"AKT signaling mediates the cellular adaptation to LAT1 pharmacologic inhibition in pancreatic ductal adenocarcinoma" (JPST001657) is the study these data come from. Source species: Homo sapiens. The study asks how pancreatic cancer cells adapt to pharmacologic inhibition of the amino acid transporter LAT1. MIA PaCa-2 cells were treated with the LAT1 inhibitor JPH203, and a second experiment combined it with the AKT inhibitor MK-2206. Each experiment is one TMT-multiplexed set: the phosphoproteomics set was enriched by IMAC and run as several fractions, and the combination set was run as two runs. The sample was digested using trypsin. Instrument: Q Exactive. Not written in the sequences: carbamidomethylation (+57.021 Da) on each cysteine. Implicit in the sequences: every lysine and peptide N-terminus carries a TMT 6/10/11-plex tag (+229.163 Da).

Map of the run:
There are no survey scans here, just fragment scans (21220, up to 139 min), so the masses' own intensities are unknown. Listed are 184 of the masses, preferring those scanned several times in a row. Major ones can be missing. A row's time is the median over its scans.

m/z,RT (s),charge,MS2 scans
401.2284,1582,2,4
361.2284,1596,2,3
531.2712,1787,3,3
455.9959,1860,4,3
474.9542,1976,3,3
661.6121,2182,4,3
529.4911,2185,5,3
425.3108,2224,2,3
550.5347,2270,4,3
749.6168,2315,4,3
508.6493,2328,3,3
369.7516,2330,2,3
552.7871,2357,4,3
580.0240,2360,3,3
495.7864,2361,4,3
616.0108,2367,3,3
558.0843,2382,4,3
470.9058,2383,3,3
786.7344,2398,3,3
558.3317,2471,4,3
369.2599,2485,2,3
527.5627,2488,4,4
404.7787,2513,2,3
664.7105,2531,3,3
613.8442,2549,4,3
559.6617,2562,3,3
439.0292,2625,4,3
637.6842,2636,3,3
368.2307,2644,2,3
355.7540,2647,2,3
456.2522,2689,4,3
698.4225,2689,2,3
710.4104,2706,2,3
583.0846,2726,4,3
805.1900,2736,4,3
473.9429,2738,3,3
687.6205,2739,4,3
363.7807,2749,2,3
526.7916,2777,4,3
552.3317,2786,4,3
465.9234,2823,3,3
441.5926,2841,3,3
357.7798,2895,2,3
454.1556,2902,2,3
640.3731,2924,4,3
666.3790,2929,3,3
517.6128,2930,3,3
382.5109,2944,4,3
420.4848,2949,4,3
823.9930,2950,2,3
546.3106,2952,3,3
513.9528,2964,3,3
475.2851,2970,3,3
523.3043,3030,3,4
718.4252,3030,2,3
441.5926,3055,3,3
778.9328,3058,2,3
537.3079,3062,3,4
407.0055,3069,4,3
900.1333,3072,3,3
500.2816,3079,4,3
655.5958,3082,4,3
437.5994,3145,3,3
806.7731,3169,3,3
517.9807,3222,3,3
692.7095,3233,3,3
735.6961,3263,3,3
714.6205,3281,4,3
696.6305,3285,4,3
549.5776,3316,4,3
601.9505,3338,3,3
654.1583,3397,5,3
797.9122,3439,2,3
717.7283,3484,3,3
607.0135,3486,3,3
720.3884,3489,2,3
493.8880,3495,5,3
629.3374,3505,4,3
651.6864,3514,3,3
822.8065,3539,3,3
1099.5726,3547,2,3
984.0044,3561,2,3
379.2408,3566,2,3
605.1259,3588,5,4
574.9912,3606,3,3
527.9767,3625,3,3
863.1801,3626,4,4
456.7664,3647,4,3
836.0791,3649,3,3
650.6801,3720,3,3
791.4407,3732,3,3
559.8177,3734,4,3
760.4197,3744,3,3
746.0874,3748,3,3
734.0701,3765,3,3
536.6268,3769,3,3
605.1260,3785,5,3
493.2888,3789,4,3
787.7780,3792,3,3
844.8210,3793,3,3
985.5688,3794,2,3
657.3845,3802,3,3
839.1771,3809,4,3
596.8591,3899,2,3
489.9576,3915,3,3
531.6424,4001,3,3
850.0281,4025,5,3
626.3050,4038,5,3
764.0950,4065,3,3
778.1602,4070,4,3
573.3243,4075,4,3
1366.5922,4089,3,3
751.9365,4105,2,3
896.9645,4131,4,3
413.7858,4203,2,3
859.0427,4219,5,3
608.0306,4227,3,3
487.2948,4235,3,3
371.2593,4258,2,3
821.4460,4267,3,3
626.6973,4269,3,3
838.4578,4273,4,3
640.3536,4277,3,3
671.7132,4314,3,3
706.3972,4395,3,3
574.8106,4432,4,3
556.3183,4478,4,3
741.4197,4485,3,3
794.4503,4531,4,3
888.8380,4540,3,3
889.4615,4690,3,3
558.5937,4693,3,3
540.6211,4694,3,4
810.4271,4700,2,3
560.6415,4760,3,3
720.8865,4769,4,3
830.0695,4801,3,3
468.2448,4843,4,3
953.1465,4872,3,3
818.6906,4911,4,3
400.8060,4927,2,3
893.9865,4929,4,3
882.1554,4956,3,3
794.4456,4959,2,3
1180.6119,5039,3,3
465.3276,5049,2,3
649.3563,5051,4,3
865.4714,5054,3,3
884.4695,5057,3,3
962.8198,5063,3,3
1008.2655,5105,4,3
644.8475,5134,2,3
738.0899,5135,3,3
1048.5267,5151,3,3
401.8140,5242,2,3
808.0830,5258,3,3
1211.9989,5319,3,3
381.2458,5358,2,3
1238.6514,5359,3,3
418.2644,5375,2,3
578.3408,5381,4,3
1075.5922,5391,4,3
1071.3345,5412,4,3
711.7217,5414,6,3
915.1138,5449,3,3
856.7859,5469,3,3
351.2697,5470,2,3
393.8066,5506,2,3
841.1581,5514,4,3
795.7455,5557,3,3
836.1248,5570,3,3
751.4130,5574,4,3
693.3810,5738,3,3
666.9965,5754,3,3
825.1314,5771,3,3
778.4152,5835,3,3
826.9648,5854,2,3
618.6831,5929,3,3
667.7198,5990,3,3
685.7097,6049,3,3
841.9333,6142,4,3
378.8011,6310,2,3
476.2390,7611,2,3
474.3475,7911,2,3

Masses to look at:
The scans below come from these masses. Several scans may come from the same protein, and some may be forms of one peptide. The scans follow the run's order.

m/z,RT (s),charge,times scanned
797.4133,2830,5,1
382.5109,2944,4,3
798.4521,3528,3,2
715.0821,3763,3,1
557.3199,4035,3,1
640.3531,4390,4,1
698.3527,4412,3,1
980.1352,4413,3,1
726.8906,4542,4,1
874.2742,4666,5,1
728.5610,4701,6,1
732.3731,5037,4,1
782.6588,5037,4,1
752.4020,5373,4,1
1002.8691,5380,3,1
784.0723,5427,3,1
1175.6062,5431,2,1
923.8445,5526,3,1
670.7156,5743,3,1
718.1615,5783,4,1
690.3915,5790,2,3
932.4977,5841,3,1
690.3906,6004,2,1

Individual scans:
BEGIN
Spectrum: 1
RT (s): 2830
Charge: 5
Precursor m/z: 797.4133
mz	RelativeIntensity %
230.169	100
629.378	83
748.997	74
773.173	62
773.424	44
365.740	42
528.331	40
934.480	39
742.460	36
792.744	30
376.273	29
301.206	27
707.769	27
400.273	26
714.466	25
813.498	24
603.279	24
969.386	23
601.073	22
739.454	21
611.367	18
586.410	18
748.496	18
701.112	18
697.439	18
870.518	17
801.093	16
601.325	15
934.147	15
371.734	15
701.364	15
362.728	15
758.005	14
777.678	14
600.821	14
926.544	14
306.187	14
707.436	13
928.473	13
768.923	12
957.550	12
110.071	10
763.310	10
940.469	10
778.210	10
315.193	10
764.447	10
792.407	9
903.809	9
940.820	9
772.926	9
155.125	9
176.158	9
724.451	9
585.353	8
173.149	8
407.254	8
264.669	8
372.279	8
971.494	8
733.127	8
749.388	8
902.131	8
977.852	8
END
Peptide call: AVQTLAGSQPTSDKPSQRPSESTNCS[Phospho]PTRK
Certainty: less likely, 35%
Other possibilities: AVQTLAGSQPTS[Phospho]DKPSQRPSESTNCSPTRK [less likely, 10%]; AVQTLAGSQPTSDKPSQRPS[Phospho]ESTNCSPTRK [less likely, 10%]; AVQTLAGSQPTSDKPS[Phospho]QRPSESTNCSPTRK [less likely, 10%]
The fragments leave the site open.
Protein: Histone-lysine N-methyltransferase ASH1L (ASH1L, Q9NR48), if the peptide is right
Peak labels, taking the likeliest candidate:
230.17,whole tag
301.21,b1
365.74,y4++
372.28,a2
376.27,y1
400.27,b2
528.33,b3
611.37,b4-H2O
629.38,b4
714.47,a5
724.45,b5-H2O
742.46,b5
813.50,b6
870.52,b7
957.55,b8

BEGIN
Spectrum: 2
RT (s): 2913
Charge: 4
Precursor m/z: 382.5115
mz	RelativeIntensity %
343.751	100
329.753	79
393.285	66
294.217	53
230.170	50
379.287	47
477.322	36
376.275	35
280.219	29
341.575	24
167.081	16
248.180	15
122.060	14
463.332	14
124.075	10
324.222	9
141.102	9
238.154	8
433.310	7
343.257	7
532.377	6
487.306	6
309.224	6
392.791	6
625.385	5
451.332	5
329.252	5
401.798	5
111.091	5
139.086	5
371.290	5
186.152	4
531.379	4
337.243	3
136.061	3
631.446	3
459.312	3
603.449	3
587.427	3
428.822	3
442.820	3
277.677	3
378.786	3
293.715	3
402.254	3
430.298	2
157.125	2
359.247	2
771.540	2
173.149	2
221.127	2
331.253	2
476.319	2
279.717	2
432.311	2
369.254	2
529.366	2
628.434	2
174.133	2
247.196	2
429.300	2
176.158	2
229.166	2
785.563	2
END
Peptide call: none found

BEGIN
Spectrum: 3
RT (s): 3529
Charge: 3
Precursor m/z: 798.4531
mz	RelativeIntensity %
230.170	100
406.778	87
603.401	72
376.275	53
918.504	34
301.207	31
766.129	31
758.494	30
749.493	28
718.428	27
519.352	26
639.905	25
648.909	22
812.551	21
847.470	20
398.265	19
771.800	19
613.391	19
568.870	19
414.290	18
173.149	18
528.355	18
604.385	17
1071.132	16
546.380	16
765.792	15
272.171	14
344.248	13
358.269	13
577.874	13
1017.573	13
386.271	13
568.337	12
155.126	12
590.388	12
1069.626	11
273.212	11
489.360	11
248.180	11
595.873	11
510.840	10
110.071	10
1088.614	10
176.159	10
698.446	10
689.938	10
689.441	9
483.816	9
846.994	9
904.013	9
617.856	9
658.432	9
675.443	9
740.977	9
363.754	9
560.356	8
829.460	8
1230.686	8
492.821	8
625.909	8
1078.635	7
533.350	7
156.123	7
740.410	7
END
Peptide call: RKS[Phospho]PGVAAAVAEDGGLK
Certainty: almost certain, 99%
Other possibilities: none found
Protein: DCN1-like protein 5 (DCUN1D5, Q9BTE7)
Peak labels:
230.17,whole tag
363.75,b2-NH3++
376.28,y1
386.27,b1
406.78,b3-H3PO4++
483.82,b5-H3PO4++
489.36,y2
533.35,b6-H3PO4++
546.38,y3
568.87,b7-H3PO4++
603.40,y4
604.39,b8-H3PO4++
617.86,b7++
639.91,b9-H3PO4++
689.44,b10-H3PO4++
689.94,b10-H3PO4++ 13C
718.43,y5
765.79,prec-H3PO4+++
766.13,prec-H3PO4+++ 13C
812.55,b3-H3PO4
829.46,y6-H2O
846.99,b13-H3PO4++
847.47,y6
904.01,b15-H3PO4++
918.50,y7
1017.57,y8
1088.61,y9
1230.69,y11

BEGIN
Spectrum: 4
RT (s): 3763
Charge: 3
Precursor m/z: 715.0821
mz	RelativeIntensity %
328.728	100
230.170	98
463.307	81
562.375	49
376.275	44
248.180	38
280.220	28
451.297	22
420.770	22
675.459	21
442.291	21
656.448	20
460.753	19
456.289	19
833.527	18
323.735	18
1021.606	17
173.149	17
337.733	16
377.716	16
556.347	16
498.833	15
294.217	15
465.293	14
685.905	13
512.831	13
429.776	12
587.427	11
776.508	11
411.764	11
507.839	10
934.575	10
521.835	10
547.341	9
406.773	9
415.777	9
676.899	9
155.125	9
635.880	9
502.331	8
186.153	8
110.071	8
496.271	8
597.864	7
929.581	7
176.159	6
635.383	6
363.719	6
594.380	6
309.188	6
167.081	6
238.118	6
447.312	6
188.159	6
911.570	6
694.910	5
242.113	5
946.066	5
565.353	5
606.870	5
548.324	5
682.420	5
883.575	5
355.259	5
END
Peptide call: KS[Phospho]PSAISTGTLVSK
Certainty: almost certain, 98%
Other possibilities: none found
Protein: Histone-lysine N-methyltransferase ASH1L (ASH1L, Q9NR48)
Peak labels:
230.17,whole tag
294.22,b1++
328.73,b2-H3PO4++
376.28,y1
377.72,b2++
420.77,b4-H3PO4++
456.29,b5-H3PO4++
460.75,b4-H2O++
463.31,y2
496.27,b5-H2O++
512.83,b6-H3PO4++
556.35,b7-H3PO4++
562.38,y3
587.43,b1
606.87,b8-H3PO4++
635.38,b9-H3PO4++
635.88,b9-H3PO4++ 13C
656.45,b2-H3PO4
675.46,y4
682.42,prec-H3PO4+++
685.91,b10-H3PO4++
776.51,y5
833.53,y6
911.57,b5-H3PO4
934.58,y7
1021.61,y8

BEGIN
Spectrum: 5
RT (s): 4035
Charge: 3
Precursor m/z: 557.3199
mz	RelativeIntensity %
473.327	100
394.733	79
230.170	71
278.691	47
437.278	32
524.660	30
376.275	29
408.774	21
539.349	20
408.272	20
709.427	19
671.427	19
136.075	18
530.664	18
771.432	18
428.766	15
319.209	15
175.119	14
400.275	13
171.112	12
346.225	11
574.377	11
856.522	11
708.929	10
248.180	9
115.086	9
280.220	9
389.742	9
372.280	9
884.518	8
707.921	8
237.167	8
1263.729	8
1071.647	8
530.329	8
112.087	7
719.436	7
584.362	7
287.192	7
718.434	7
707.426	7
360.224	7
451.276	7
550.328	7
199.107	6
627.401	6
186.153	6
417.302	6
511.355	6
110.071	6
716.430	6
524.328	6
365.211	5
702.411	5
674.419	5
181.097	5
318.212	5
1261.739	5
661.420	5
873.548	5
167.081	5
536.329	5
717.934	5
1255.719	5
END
Peptide call: GLRYS[Phospho]LPTPK
Certainty: almost certain, 99%
Other possibilities: none found
Protein: RNA-binding protein NOB1 (NOB1, Q9ULX3)
Peak labels:
112.09,Imm-R-NH3
136.08,Imm-Y
171.11,int(PT-CO)
181.10,int(PT-H2O)
199.11,int(PT)
230.17,whole tag
237.17,y2++
278.69,b3++
287.19,b1
360.22,b4++
372.28,a2
376.28,y1
394.73,b5-H3PO4++
400.28,b2
451.28,b6-H3PO4++
473.33,y2
524.66,prec-H3PO4+++
539.35,b3-NH3
550.33,b8-H3PO4++
574.38,y3
671.43,y4
702.41,b4-NH3
719.44,b4

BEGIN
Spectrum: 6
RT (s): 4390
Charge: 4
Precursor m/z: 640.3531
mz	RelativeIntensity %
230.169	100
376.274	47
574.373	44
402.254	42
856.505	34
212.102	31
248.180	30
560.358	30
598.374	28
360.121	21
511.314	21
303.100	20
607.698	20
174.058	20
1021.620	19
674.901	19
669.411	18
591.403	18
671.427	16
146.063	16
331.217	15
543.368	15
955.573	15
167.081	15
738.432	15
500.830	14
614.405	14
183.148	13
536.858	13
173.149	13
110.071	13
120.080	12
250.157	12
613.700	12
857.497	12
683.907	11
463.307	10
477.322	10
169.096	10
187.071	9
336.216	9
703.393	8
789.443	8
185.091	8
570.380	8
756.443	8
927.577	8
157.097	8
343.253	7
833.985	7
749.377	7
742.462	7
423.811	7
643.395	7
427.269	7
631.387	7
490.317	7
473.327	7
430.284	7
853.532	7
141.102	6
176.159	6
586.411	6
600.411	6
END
Peptide call: TAPVASTPSSTPIPALS[Phospho]PPTK
Certainty: almost certain, 99%
Other possibilities: none found
Protein: Pogo transposable element with ZNF domain (POGZ, Q7Z3K3)
Peak labels:
230.17,whole tag
331.22,b1
336.22,y4++
376.27,y1
402.25,b2
427.27,y6-H3PO4++
477.32,y2
511.31,y8-H3PO4++
570.38,a4
574.37,y3
598.37,b4
669.41,b5
671.43,y4
738.43,b6-H2O
756.44,b6
853.53,y6-H3PO4
857.50,b7
1021.62,y8-H3PO4

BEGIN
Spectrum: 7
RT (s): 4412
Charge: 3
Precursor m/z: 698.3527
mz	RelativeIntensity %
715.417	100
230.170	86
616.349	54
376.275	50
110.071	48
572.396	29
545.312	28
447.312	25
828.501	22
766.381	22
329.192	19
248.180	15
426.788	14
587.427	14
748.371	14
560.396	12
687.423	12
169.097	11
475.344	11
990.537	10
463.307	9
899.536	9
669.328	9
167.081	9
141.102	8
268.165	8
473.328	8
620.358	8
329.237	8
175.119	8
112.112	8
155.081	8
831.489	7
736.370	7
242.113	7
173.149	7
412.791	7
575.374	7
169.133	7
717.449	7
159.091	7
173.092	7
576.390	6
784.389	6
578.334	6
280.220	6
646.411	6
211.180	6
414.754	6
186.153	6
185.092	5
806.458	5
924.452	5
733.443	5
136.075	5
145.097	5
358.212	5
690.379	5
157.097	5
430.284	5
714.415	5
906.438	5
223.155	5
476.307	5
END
Peptide call: SIDAVIATASAPPSSS[Phospho]PGR
Certainty: about even, 60%
Other possibilities: SIDAVIATASAPPS[Phospho]SSPGR [less likely, 15%]; SIDAVIATASAPPSS[Phospho]SPGR [less likely, 15%]; SIDAVIATAS[Phospho]APPSSSPGR [less likely, 5%]
The fragments leave the site open.
Protein: Histone-lysine N-methyltransferase ASH1L (ASH1L, Q9NR48)
Peak labels, taking the likeliest candidate:
175.12,y1
230.17,whole tag
329.19,y3
430.28,b2
545.31,b3
616.35,b4
669.33,y7-H3PO4
687.42,a5
715.42,b5
766.38,y8-H3PO4
828.50,b6
899.54,b7
924.45,y10-H3PO4

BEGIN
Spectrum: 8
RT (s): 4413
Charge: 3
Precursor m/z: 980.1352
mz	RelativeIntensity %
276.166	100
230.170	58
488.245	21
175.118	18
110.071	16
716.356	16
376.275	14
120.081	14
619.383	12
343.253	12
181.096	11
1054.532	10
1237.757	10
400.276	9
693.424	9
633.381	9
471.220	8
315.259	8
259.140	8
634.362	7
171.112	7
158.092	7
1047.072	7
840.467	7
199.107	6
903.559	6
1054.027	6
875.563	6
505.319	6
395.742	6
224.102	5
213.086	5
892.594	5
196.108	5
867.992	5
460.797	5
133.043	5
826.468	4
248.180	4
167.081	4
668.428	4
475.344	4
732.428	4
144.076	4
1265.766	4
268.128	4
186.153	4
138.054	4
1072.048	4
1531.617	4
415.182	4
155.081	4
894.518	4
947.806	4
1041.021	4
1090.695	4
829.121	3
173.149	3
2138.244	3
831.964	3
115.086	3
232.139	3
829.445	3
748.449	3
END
Peptide call: LGPGRPLPTFPTSECTS[Phospho]DVEPDTR
Certainty: about even, 55%
Other possibilities: LGPGRPLPTFPTSECT[Phospho]SDVEPDTR [less likely, 35%]
The fragments leave the site open.
Protein: ATP-dependent RNA helicase DDX54 (DDX54, Q8TDD1)
Peak labels, taking the likeliest candidate:
120.08,Imm-F
133.04,Imm-C(cam)
155.08,int(GP)
158.09,y1-NH3
171.11,int(PT-CO)
175.12,y1
181.10,int(PT-H2O)
199.11,int(PT)
213.09,int(PD)
230.17,whole tag
259.14,y2-NH3
276.17,y2
315.26,a1
343.25,b1
395.74,b6-NH3++
400.28,b2
415.18,int(PTSE)
460.80,b7++
471.22,y4-NH3
488.25,y4
633.38,b10++
693.42,b5-NH3
716.36,y6
732.43,b12++
840.47,b14++
903.56,b7-NH3

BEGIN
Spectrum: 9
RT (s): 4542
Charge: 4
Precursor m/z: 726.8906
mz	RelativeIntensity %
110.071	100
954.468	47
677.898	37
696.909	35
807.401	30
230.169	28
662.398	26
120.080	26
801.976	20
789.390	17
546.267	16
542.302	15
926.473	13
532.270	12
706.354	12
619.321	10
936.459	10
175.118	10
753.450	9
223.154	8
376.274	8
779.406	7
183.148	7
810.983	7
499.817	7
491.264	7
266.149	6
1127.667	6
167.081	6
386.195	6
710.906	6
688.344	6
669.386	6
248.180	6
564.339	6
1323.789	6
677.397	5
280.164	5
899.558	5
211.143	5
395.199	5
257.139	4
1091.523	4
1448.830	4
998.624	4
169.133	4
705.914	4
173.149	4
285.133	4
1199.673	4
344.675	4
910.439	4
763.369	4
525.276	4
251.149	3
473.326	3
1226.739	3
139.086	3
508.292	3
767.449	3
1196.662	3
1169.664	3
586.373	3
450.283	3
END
Peptide call: SSSQSTFHIPLS[Phospho]PVEVKPGNVR
Certainty: almost certain, 99%
Other possibilities: none found
Protein: Rho guanine nucleotide exchange factor 11 (ARHGEF11, O15085)
Peak labels:
110.07,Imm-H
120.08,Imm-F
175.12,y1
183.15,int(IP-CO)
211.14,int(IP)
223.15,int(HI-CO)
230.17,whole tag
251.15,int(HI)
257.14,int(FH-CO)
285.13,int(FH)
450.28,y6++
491.26,b3
499.82,y7++
525.28,y5-NH3
542.30,y5
546.27,b8++
564.34,y8++
586.37,int(EVK)
619.32,b4
662.40,y10++
688.34,b5-H2O
696.91,y11-H3PO4++
706.35,b5
753.45,y12-H3PO4++
779.41,a6
789.39,b6-H2O
801.98,y13-H3PO4++
807.40,b6
899.56,y6
926.47,a7
936.46,b7-H2O
954.47,b7
998.62,y7
1091.52,b8
1127.67,y8
1226.74,y9
1323.79,y10

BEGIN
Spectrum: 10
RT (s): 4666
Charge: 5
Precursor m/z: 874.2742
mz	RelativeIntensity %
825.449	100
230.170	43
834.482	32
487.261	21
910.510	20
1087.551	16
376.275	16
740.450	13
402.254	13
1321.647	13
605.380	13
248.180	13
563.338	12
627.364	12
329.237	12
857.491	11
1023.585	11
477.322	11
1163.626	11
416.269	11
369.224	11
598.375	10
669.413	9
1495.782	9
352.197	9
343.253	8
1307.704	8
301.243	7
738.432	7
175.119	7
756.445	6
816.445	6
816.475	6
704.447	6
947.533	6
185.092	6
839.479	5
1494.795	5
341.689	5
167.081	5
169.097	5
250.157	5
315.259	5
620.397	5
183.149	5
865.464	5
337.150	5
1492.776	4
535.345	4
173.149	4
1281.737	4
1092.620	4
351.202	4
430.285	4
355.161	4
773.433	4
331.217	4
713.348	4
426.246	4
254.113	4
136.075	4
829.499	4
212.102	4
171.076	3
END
Peptide call: TAPVASTPSSTPIPALS[Phospho]PPTKVPEPNENVGDAVQTK via the M+2 peak
Certainty: less likely, 35%
Other possibilities: TAPVASTPSST[Phospho]PIPALSPPTKVPEPNENVGDAVQTK via the M+2 peak [less likely, 25%]; TAPVASTPS[Phospho]STPIPALSPPTKVPEPNENVGDAVQTK via the M+2 peak [less likely, 10%]; TAPVASTPSS[Phospho]TPIPALSPPTKVPEPNENVGDAVQTK via the M+2 peak [less likely, 10%]
The fragments leave the site open.
Protein: Pogo transposable element with ZNF domain (POGZ, Q7Z3K3), if the peptide is right
Peak labels, taking the likeliest candidate:
230.17,whole tag
331.22,b1
376.28,y1
402.25,b2
477.32,y2
598.38,b4
605.38,y3
669.41,b5
704.45,y4
738.43,b6-H2O
756.45,b6
829.50,a7
839.48,b7-H2O
857.49,b7
947.53,y7

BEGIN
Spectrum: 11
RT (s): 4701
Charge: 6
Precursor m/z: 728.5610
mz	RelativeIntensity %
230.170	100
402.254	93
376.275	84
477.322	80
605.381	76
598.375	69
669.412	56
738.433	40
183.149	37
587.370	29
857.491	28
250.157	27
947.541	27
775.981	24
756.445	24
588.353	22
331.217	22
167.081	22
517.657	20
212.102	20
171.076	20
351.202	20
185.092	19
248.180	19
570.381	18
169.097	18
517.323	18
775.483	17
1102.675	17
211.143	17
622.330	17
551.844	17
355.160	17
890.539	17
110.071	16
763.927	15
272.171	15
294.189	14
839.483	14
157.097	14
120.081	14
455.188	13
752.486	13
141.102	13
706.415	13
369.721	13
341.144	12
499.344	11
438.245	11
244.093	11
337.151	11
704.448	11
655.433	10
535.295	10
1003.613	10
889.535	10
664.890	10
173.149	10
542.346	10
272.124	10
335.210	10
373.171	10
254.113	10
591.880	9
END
Peptide call: TAPVASTPSST[Phospho]PIPALSPPTKVPEPNENVGDAVQTK via the M+1 peak
Certainty: less likely, 35%
Other possibilities: TAPVASTPSSTPIPALS[Phospho]PPTKVPEPNENVGDAVQTK via the M+1 peak [less likely, 25%]; TAPVASTPS[Phospho]STPIPALSPPTKVPEPNENVGDAVQTK via the M+1 peak [less likely, 15%]; TAPVASTPSS[Phospho]TPIPALSPPTKVPEPNENVGDAVQTK via the M+1 peak [less likely, 10%]
The fragments leave the site open.
Protein: Pogo transposable element with ZNF domain (POGZ, Q7Z3K3), if the peptide is right
Peak labels, taking the likeliest candidate:
141.10,int(AP-CO)
157.10,int(VG)
167.08,int(PS-H2O)
169.10,int(AP)
183.15,int(PI-CO)
185.09,int(PS)
211.14,int(PI)
212.10,int(PN)
230.17,whole tag
244.09,int(NE)
254.11,int(PSS-H2O)
272.12,int(PSS)
294.19,y3-H2O++
331.22,b1
341.14,int(EPN)
373.17,int(STPS)
376.28,y1
402.25,b2
455.19,int(PNEN)
477.32,y2
570.38,a4
587.37,y3-H2O
588.35,y3-NH3
598.38,b4
605.38,y3
655.43,int(PTKV)
669.41,b5
704.45,y4
738.43,b6-H2O
752.49,int(PPTKV)
756.45,b6
775.48,y5
839.48,b7-H2O
857.49,b7
947.54,y7

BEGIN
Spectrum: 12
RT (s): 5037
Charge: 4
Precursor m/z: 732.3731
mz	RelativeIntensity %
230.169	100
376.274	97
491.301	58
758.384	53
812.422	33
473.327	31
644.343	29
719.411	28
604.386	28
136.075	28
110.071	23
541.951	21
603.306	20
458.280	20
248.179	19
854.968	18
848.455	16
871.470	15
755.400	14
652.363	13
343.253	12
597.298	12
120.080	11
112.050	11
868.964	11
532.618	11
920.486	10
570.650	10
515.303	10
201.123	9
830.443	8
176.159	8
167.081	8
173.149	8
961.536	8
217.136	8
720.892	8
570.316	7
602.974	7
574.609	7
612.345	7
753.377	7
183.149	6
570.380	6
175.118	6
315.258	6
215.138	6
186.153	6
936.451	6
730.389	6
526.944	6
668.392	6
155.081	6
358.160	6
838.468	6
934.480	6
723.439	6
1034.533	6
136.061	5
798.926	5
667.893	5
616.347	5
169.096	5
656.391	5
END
Peptide call: LDGENIYIRHS[Phospho]NLMLEDLDK
Certainty: almost certain, 99%
Other possibilities: none found
Protein: Protein 4.1 (EPB41, P11171)
Peak labels:
110.07,Imm-H
136.08,Imm-Y
230.17,whole tag
315.26,a1
343.25,b1
358.16,int(LED)
376.27,y1
458.28,b2
491.30,y2
515.30,b3
570.32,int(YIRH)
574.61,b12+++
604.39,y3
616.35,a4
644.34,b4
652.36,b9++
719.41,y4
720.89,b10++
730.39,a5
755.40,b11-H3PO4++
758.38,b5
812.42,b12-H3PO4++
830.44,y5-H2O
848.46,y5
868.96,b13-H3PO4++
871.47,b6
934.48,b14-H3PO4++
961.54,y6
1034.53,b7

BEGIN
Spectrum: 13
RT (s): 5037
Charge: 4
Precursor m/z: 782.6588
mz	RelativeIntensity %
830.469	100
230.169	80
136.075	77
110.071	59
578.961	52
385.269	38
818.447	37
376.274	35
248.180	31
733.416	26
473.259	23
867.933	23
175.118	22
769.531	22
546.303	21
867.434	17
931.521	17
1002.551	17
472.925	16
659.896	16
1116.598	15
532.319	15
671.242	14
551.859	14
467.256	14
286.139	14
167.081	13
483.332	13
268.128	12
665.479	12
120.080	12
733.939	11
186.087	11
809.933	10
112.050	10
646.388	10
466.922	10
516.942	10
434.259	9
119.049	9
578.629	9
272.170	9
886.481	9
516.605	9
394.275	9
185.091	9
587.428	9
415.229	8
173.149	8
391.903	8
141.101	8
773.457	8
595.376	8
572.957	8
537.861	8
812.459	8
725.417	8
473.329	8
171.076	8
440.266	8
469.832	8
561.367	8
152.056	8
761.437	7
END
Peptide call: KLS[Phospho]PVHSEMADYINATPSTLLGSR via the M+2 peak
Certainty: almost certain, 99%
Other possibilities: none found
Protein: Histone-lysine N-methyltransferase ASH1L (ASH1L, Q9NR48)
Peak labels:
110.07,Imm-H
136.08,Imm-Y
167.08,int(PS-H2O)
175.12,y1
185.09,int(PS)
186.09,int(NA)
230.17,whole tag
268.13,int(TPS-H2O)
286.14,int(TPS)
385.27,b3-H3PO4++
415.23,y4-NH3
434.26,b3++
472.93,b8+++
473.26,b8+++ 13C
483.33,b5-H3PO4++
516.61,b9+++
516.94,b9+++ 13C
532.32,b5++
551.86,b6-H3PO4++
578.63,b11+++
578.96,b11+++ 13C
587.43,b1
595.38,b7-H3PO4++
646.39,y6
659.90,b8-H3PO4++
725.42,b9-H3PO4++
733.42,y7
769.53,b3-H3PO4
809.93,b10++
812.46,y8-H2O
818.45,b11-H3PO4++
830.47,y8
867.43,b11++
867.93,b11++ 13C
931.52,y9
1002.55,y10
1116.60,y11

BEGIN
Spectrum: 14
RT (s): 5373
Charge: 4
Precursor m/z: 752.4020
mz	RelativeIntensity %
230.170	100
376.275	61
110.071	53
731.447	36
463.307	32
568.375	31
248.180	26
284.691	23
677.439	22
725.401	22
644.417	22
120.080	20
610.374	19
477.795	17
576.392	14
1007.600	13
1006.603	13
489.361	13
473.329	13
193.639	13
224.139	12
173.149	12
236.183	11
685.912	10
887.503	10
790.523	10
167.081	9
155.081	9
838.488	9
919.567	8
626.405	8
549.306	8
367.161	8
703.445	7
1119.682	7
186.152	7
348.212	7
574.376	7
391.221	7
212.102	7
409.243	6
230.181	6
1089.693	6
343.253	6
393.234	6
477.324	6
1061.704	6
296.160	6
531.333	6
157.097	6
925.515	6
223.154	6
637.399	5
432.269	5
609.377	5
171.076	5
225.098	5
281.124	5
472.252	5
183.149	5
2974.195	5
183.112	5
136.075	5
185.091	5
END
Peptide call: RLS[Phospho]PPTLLPNS[Phospho]PSHLSELTSLK via the M+1 peak
Certainty: more likely than not, 70%
Other possibilities: RLS[Phospho]PPTLLPNSPS[Phospho]HLSELTSLK via the M+1 peak [less likely, 20%]; RLS[Phospho]PPTLLPN[Deamidated]S[Phospho]PSHLSELTSLK [less likely, 10%]
Protein: Histone-lysine N-methyltransferase ASH1L (ASH1L, Q9NR48)
Peak labels, taking the likeliest candidate:
110.07,Imm-H
193.64,b1++
230.17,whole tag
284.69,b3-H3PO4++
296.16,int(PPT)
376.28,y1
409.24,int(PPTL)
432.27,b6-H3PO4++
472.25,b6-H2O++
489.36,y2
568.38,b3-H3PO4
576.39,y3
677.44,y4
790.52,y5
919.57,y6
1006.60,y7
1007.60,y7 13C
1089.69,b8-H3PO4
1119.68,y8

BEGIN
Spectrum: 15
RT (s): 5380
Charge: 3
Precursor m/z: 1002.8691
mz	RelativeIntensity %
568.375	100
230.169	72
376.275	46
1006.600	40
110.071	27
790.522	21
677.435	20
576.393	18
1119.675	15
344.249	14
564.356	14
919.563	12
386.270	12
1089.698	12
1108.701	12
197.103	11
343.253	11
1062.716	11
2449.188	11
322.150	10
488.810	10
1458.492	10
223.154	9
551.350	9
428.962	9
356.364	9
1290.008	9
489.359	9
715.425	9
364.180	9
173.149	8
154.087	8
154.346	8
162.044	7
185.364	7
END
Peptide call: RLS[Phospho]PPTLLPNS[Phospho]PSHLSELTSLK via the M+1 peak
Certainty: about even, 60%
Other possibilities: RLS[Phospho]PPTLLPNSPS[Phospho]HLSELTSLK via the M+1 peak [less likely, 35%]
The fragments leave the site open.
Protein: Histone-lysine N-methyltransferase ASH1L (ASH1L, Q9NR48)
Peak labels, taking the likeliest candidate:
110.07,Imm-H
230.17,whole tag
322.15,int(PSH)
376.28,y1
386.27,b1
488.81,b7-H3PO4++
489.36,y2
568.38,b3-H3PO4
576.39,y3
677.44,y4
790.52,y5
919.56,y6
1006.60,y7
1089.70,b8-H3PO4
1119.68,y8

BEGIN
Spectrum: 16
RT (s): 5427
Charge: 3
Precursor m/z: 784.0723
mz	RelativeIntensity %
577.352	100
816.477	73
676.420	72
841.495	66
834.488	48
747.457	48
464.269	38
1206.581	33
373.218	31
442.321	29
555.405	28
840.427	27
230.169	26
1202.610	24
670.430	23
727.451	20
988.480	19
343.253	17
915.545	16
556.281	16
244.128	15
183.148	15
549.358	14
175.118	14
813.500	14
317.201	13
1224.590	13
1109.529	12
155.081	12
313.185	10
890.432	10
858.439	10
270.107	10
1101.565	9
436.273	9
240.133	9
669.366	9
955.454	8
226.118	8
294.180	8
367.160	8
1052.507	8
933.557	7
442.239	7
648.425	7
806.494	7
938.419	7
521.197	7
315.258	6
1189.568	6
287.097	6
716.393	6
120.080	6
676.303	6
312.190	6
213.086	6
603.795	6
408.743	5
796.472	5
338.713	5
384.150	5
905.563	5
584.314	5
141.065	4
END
Peptide call: SFLVASVLPGPDGNINS[Phospho]PTR
Certainty: almost certain, 98%
Other possibilities: none found
Protein: Pogo transposable element with ZNF domain (POGZ, Q7Z3K3)
Peak labels:
120.08,Imm-F
155.08,int(PG)
175.12,y1
213.09,int(PD)
230.17,whole tag
270.11,int(GPD)
287.10,int(DGN)
317.20,b1
367.16,int(PGPD)
373.22,y3
384.15,int(PDGN)
436.27,a2
442.24,y4-H3PO4
464.27,b2
549.36,a3
556.28,y5-H3PO4
577.35,b3
603.80,y12-H3PO4++
648.43,a4
669.37,y6-H3PO4
676.42,b4
747.46,b5
806.49,a6
816.48,b6-H2O
834.49,b6
840.43,y8-H3PO4
905.56,a7
915.55,b7-H2O
933.56,b7
955.45,y9-H3PO4
1052.51,y10-H3PO4
1109.53,y11-H3PO4
1206.58,y12-H3PO4

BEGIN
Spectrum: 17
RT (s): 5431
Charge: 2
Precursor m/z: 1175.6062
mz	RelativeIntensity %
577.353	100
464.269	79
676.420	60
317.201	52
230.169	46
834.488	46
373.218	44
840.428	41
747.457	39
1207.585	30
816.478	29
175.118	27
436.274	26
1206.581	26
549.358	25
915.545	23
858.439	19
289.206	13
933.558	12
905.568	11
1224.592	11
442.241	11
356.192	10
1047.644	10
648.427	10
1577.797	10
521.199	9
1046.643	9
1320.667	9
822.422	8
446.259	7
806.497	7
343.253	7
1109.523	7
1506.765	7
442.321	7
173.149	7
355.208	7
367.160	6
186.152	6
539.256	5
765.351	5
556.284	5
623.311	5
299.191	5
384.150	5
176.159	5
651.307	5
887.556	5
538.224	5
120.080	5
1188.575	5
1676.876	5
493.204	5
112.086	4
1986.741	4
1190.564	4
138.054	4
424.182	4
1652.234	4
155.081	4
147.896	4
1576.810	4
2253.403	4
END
The same neutral mass as scan 16, in a different charge state and at about the same time. Shared peaks include that scan's b2, b3, b4, b5, b6, b7, y1 and y3.
Peptide call: SFLVASVLPGPDGNINS[Phospho]PTR
Certainty: almost certain, 99%
Other possibilities: none found
Protein: Pogo transposable element with ZNF domain (POGZ, Q7Z3K3)
Peak labels:
112.09,Imm-R-NH3
120.08,Imm-F
155.08,int(PG)
175.12,y1
230.17,whole tag
289.21,a1
317.20,b1
355.21,y3-H2O
356.19,y3-NH3
367.16,int(PGPD)
373.22,y3
384.15,int(PDGN)
424.18,int(PGPDG)
436.27,a2
442.24,y4-H3PO4
446.26,b2-H2O
464.27,b2
538.22,int(PGPDGN)
549.36,a3
556.28,y5-H3PO4
577.35,b3
648.43,a4
676.42,b4
747.46,b5
806.50,a6
816.48,b6-H2O
834.49,b6
840.43,y8-H3PO4
905.57,a7
915.55,b7-H2O
933.56,b7
1046.64,b8
1047.64,b8 13C
1109.52,y11-H3PO4
1206.58,y12-H3PO4
1207.59,y12-H3PO4 13C
1576.81,y16-H3PO4

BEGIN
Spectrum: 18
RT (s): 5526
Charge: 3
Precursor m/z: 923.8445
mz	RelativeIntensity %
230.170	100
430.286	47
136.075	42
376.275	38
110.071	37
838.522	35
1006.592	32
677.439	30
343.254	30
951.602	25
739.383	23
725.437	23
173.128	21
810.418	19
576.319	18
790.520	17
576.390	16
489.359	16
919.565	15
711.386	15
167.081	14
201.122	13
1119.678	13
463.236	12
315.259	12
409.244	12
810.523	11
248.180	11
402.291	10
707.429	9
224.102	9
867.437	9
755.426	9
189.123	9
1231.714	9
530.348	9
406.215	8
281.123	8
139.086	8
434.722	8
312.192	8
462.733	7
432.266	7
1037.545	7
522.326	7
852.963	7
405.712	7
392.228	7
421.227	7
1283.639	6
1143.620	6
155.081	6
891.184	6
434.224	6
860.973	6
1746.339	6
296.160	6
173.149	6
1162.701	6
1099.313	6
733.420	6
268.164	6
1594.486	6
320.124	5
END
Peptide call: LSPPTLLPNS[Phospho]PSHLSELTSLK
Certainty: more likely than not, 80%
Other possibilities: LSPPTLLPNSPS[Phospho]HLSELTSLK [less likely, 20%]
The fragments leave the site open.
Protein: Histone-lysine N-methyltransferase ASH1L (ASH1L, Q9NR48)
Peak labels, taking the likeliest candidate:
110.07,Imm-H
173.13,int(LS-CO)
201.12,int(LS)
230.17,whole tag
296.16,int(PPT)
312.19,int(PTL)
315.26,a1
343.25,b1
376.28,y1
402.29,a2
409.24,int(PPTL)
430.29,b2
489.36,y2
522.33,int(PPTLL)
576.39,y3
677.44,y4
707.43,b5-H2O
725.44,b5
755.43,y12-H3PO4++
790.52,y5
810.52,a6
838.52,b6
860.97,y14-H3PO4++
891.18,prec-H3PO4+++
919.57,y6
951.60,b7
1006.59,y7
1119.68,y8
1162.70,b9
1231.71,b10-H3PO4

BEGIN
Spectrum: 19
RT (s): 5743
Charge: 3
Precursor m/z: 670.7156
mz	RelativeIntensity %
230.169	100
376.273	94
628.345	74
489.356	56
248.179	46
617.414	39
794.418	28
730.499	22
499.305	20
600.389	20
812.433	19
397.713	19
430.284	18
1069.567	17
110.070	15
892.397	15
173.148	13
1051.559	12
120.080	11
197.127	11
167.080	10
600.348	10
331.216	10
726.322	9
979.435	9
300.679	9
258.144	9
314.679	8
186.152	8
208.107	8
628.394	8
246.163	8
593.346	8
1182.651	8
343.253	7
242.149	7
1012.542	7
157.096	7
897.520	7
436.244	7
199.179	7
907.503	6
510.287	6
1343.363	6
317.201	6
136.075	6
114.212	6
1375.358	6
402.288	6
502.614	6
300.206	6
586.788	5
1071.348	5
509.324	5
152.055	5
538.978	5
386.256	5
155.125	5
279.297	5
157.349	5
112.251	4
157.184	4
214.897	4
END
Peptide call: TVS[Phospho]EPSLSGLLQIK
Certainty: almost certain, 99%
Other possibilities: none found
Protein: Methylcytosine dioxygenase TET2 (TET2, Q6N021)
Peak labels:
230.17,whole tag
242.15,int(LQ)
258.14,int(LSG)
331.22,b1
376.27,y1
402.29,a2
430.28,b2
489.36,y2
499.31,b3-H3PO4
600.39,y3-NH3
617.41,y3
628.35,b4-H3PO4
726.32,b4
730.50,y4
812.43,b6-H3PO4
892.40,b6-H2O
1012.54,b8-H3PO4
1069.57,b9-H3PO4
1182.65,b10-H3PO4

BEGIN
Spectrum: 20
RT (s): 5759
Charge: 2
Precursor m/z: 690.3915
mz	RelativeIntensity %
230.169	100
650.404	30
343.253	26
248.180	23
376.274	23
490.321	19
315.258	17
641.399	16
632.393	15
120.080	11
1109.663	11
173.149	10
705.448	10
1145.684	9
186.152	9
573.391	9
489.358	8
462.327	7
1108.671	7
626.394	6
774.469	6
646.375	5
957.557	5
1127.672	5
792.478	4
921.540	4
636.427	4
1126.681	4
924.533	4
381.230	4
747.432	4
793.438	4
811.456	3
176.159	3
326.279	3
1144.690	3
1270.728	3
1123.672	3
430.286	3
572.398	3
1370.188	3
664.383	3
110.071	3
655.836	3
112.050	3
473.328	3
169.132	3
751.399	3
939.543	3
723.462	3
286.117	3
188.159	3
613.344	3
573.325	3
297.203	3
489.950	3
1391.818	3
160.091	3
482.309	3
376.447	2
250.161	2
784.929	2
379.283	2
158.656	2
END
Peptide call: LFSS[Phospho]FLK
Certainty: about even, 60%
Other possibilities: LFS[Phospho]SFLK [less likely, 35%]
The fragments leave the site open.
Protein: Protein 4.1 (EPB41, P11171)
Peak labels, taking the likeliest candidate:
120.08,Imm-F
230.17,whole tag
315.26,a1
343.25,b1
376.27,y1
462.33,a2
489.36,y2
490.32,b2
636.43,y3
641.40,prec-H3PO4++
646.38,b4-H3PO4
705.45,y4-H3PO4
792.48,y5-H3PO4
793.44,b5-H3PO4
939.54,y6-H3PO4

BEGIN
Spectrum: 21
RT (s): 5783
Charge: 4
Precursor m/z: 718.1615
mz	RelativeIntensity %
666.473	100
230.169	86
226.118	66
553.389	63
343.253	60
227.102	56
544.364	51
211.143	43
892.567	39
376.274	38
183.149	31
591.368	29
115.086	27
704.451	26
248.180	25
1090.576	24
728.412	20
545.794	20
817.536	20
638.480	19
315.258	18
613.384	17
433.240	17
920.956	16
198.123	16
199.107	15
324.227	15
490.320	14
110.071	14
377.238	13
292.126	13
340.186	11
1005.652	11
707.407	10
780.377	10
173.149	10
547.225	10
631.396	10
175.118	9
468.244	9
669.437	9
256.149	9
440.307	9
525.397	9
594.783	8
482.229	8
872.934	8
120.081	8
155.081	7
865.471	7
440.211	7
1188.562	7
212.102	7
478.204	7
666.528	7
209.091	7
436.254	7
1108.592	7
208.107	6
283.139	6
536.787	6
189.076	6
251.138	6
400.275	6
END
Peptide call: LPLLPELQPQPLLPQHDS[Phospho]PAK
Certainty: highly likely, 90%
Other possibilities: none found
Protein: Pantothenate kinase 1 (PANK1, Q8TE04)
Peak labels:
110.07,Imm-H
183.15,int(PL-CO)
198.12,int(QP-CO)
199.11,int(PE-CO)
209.09,int(PE-H2O)
211.14,int(PL)
226.12,int(QP)
227.10,int(PE)
230.17,whole tag
315.26,a1
324.23,int(PLL)
340.19,int(LPE)
343.25,b1
376.27,y1
433.24,y6-H3PO4++
436.25,int(PQPL)
440.31,b2
468.24,int(PELQ)
478.20,int(PQHD)
482.23,y6++
525.40,a3
544.36,y3
545.79,y8-H3PO4++
553.39,b3
594.78,y8++
613.38,y4-H3PO4
638.48,a4
666.47,b4
707.41,y11-H3PO4++
728.41,y5-H3PO4
865.47,y6-H3PO4
892.57,b6
1005.65,b7
1090.58,y8-H3PO4
1188.56,y8

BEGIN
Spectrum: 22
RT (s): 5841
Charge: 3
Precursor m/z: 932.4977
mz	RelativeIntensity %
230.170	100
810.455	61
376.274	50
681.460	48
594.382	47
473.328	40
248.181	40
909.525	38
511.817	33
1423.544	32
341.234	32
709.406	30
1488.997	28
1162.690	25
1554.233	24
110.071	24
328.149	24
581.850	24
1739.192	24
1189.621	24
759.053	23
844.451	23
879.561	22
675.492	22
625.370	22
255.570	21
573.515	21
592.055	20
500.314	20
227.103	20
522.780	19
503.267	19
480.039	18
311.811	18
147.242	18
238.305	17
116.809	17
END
Peptide call: IRLS[Phospho]PEPWTPETGLVTDAFK
Certainty: highly likely, 90%
Other possibilities: none found
Protein: Fatty acid CoA ligase Acsl3 (ACSL3, O95573)
Peak labels:
230.17,whole tag
328.15,int(TPE)
341.23,b4-H3PO4++
376.27,y1
503.27,b6++
594.38,y3
681.46,b4-H3PO4
709.41,y4
810.46,y5
909.53,y6

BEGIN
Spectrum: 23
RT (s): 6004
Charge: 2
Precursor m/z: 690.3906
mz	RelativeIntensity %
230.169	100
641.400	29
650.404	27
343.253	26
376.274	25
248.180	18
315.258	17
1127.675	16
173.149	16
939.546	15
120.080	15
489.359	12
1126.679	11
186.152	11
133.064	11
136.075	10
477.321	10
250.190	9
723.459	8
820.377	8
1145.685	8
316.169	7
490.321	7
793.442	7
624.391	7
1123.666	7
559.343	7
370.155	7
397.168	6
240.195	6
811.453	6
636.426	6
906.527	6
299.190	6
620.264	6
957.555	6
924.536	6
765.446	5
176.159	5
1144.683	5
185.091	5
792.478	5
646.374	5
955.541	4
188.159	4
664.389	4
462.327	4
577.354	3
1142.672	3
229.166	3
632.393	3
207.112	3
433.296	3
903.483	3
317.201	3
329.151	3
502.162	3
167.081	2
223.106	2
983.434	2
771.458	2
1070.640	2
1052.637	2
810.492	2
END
Peptide call: LFS[Phospho]SFLK
Certainty: highly likely, 85%
Other possibilities: LFSS[Phospho]FLK [less likely, 15%]
The fragments leave the site open.
Protein: Protein 4.1 (EPB41, P11171)
Peak labels, taking the likeliest candidate:
120.08,Imm-F
230.17,whole tag
315.26,a1
343.25,b1
376.27,y1
462.33,a2
489.36,y2
490.32,b2
559.34,b3-H3PO4
636.43,y3
641.40,prec-H3PO4++
646.37,b4-H3PO4
723.46,y4
792.48,y5-H3PO4
793.44,b5-H3PO4
906.53,b6-H3PO4
939.55,y6-H3PO4

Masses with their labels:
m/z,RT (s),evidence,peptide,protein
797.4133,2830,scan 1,AVQTLAGSQPTSDKPSQRPSESTNCS[Phospho]PTRK (only a guess),"ASH1L, if the peptide is right"
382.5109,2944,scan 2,unassigned,-
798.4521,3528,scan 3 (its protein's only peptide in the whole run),RKS[Phospho]PGVAAAVAEDGGLK,DCUN1D5 (rests on one peptide)
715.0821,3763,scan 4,KS[Phospho]PSAISTGTLVSK,ASH1L
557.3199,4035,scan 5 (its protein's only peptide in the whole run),GLRYS[Phospho]LPTPK,NOB1 (rests on one peptide)
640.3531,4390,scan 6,TAPVASTPSSTPIPALS[Phospho]PPTK,POGZ
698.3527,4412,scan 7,SIDAVIATASAPPSSS[Phospho]PGR (site uncertain),ASH1L
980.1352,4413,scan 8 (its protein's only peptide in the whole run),LGPGRPLPTFPTSECTS[Phospho]DVEPDTR (site uncertain),DDX54 (rests on one peptide)
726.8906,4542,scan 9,SSSQSTFHIPLS[Phospho]PVEVKPGNVR,ARHGEF11
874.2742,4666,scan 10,TAPVASTPSSTPIPALS[Phospho]PPTKVPEPNENVGDAVQTK via the M+2 peak (only a guess),"POGZ, if the peptide is right"
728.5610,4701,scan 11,TAPVASTPSST[Phospho]PIPALSPPTKVPEPNENVGDAVQTK via the M+1 peak (only a guess),"POGZ, if the peptide is right"
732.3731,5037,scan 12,LDGENIYIRHS[Phospho]NLMLEDLDK,EPB41
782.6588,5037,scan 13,KLS[Phospho]PVHSEMADYINATPSTLLGSR via the M+2 peak,ASH1L
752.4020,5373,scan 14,RLS[Phospho]PPTLLPNS[Phospho]PSHLSELTSLK via the M+1 peak (modification uncertain),ASH1L
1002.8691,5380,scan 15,RLS[Phospho]PPTLLPNS[Phospho]PSHLSELTSLK via the M+1 peak (site uncertain),ASH1L
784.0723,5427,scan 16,SFLVASVLPGPDGNINS[Phospho]PTR,POGZ
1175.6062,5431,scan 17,SFLVASVLPGPDGNINS[Phospho]PTR,POGZ
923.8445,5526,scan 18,LSPPTLLPNS[Phospho]PSHLSELTSLK (site uncertain),ASH1L
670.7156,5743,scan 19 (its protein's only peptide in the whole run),TVS[Phospho]EPSLSGLLQIK,TET2 (rests on one peptide)
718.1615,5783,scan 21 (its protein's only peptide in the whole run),LPLLPELQPQPLLPQHDS[Phospho]PAK,PANK1 (rests on one peptide)
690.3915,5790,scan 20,LFSS[Phospho]FLK (site uncertain),EPB41
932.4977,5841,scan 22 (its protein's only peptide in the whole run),IRLS[Phospho]PEPWTPETGLVTDAFK,ACSL3 (rests on one peptide)
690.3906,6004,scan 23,LFS[Phospho]SFLK (site uncertain),EPB41

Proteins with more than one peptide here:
- Scans 4, 7, 13, 14, 15 and 18: 5 peptides of Histone-lysine N-methyltransferase ASH1L (ASH1L, Q9NR48). These scans cover residues 21-34, 177-200, 1160-1181 and 1733-1751 of its 2969 residues. Scan 1 may belong here too.
- Scans 6, 16 and 17: 2 peptides of Pogo transposable element with ZNF domain (POGZ, Q7Z3K3). These scans cover residues 429-449 and 1322-1341 of its 1410 residues. Scans 10 and 11 may belong here too.
- Scans 12, 20 and 23: 2 peptides of Protein 4.1 (EPB41, P11171). These scans cover residues 82-88 and 654-673 of its 864 residues.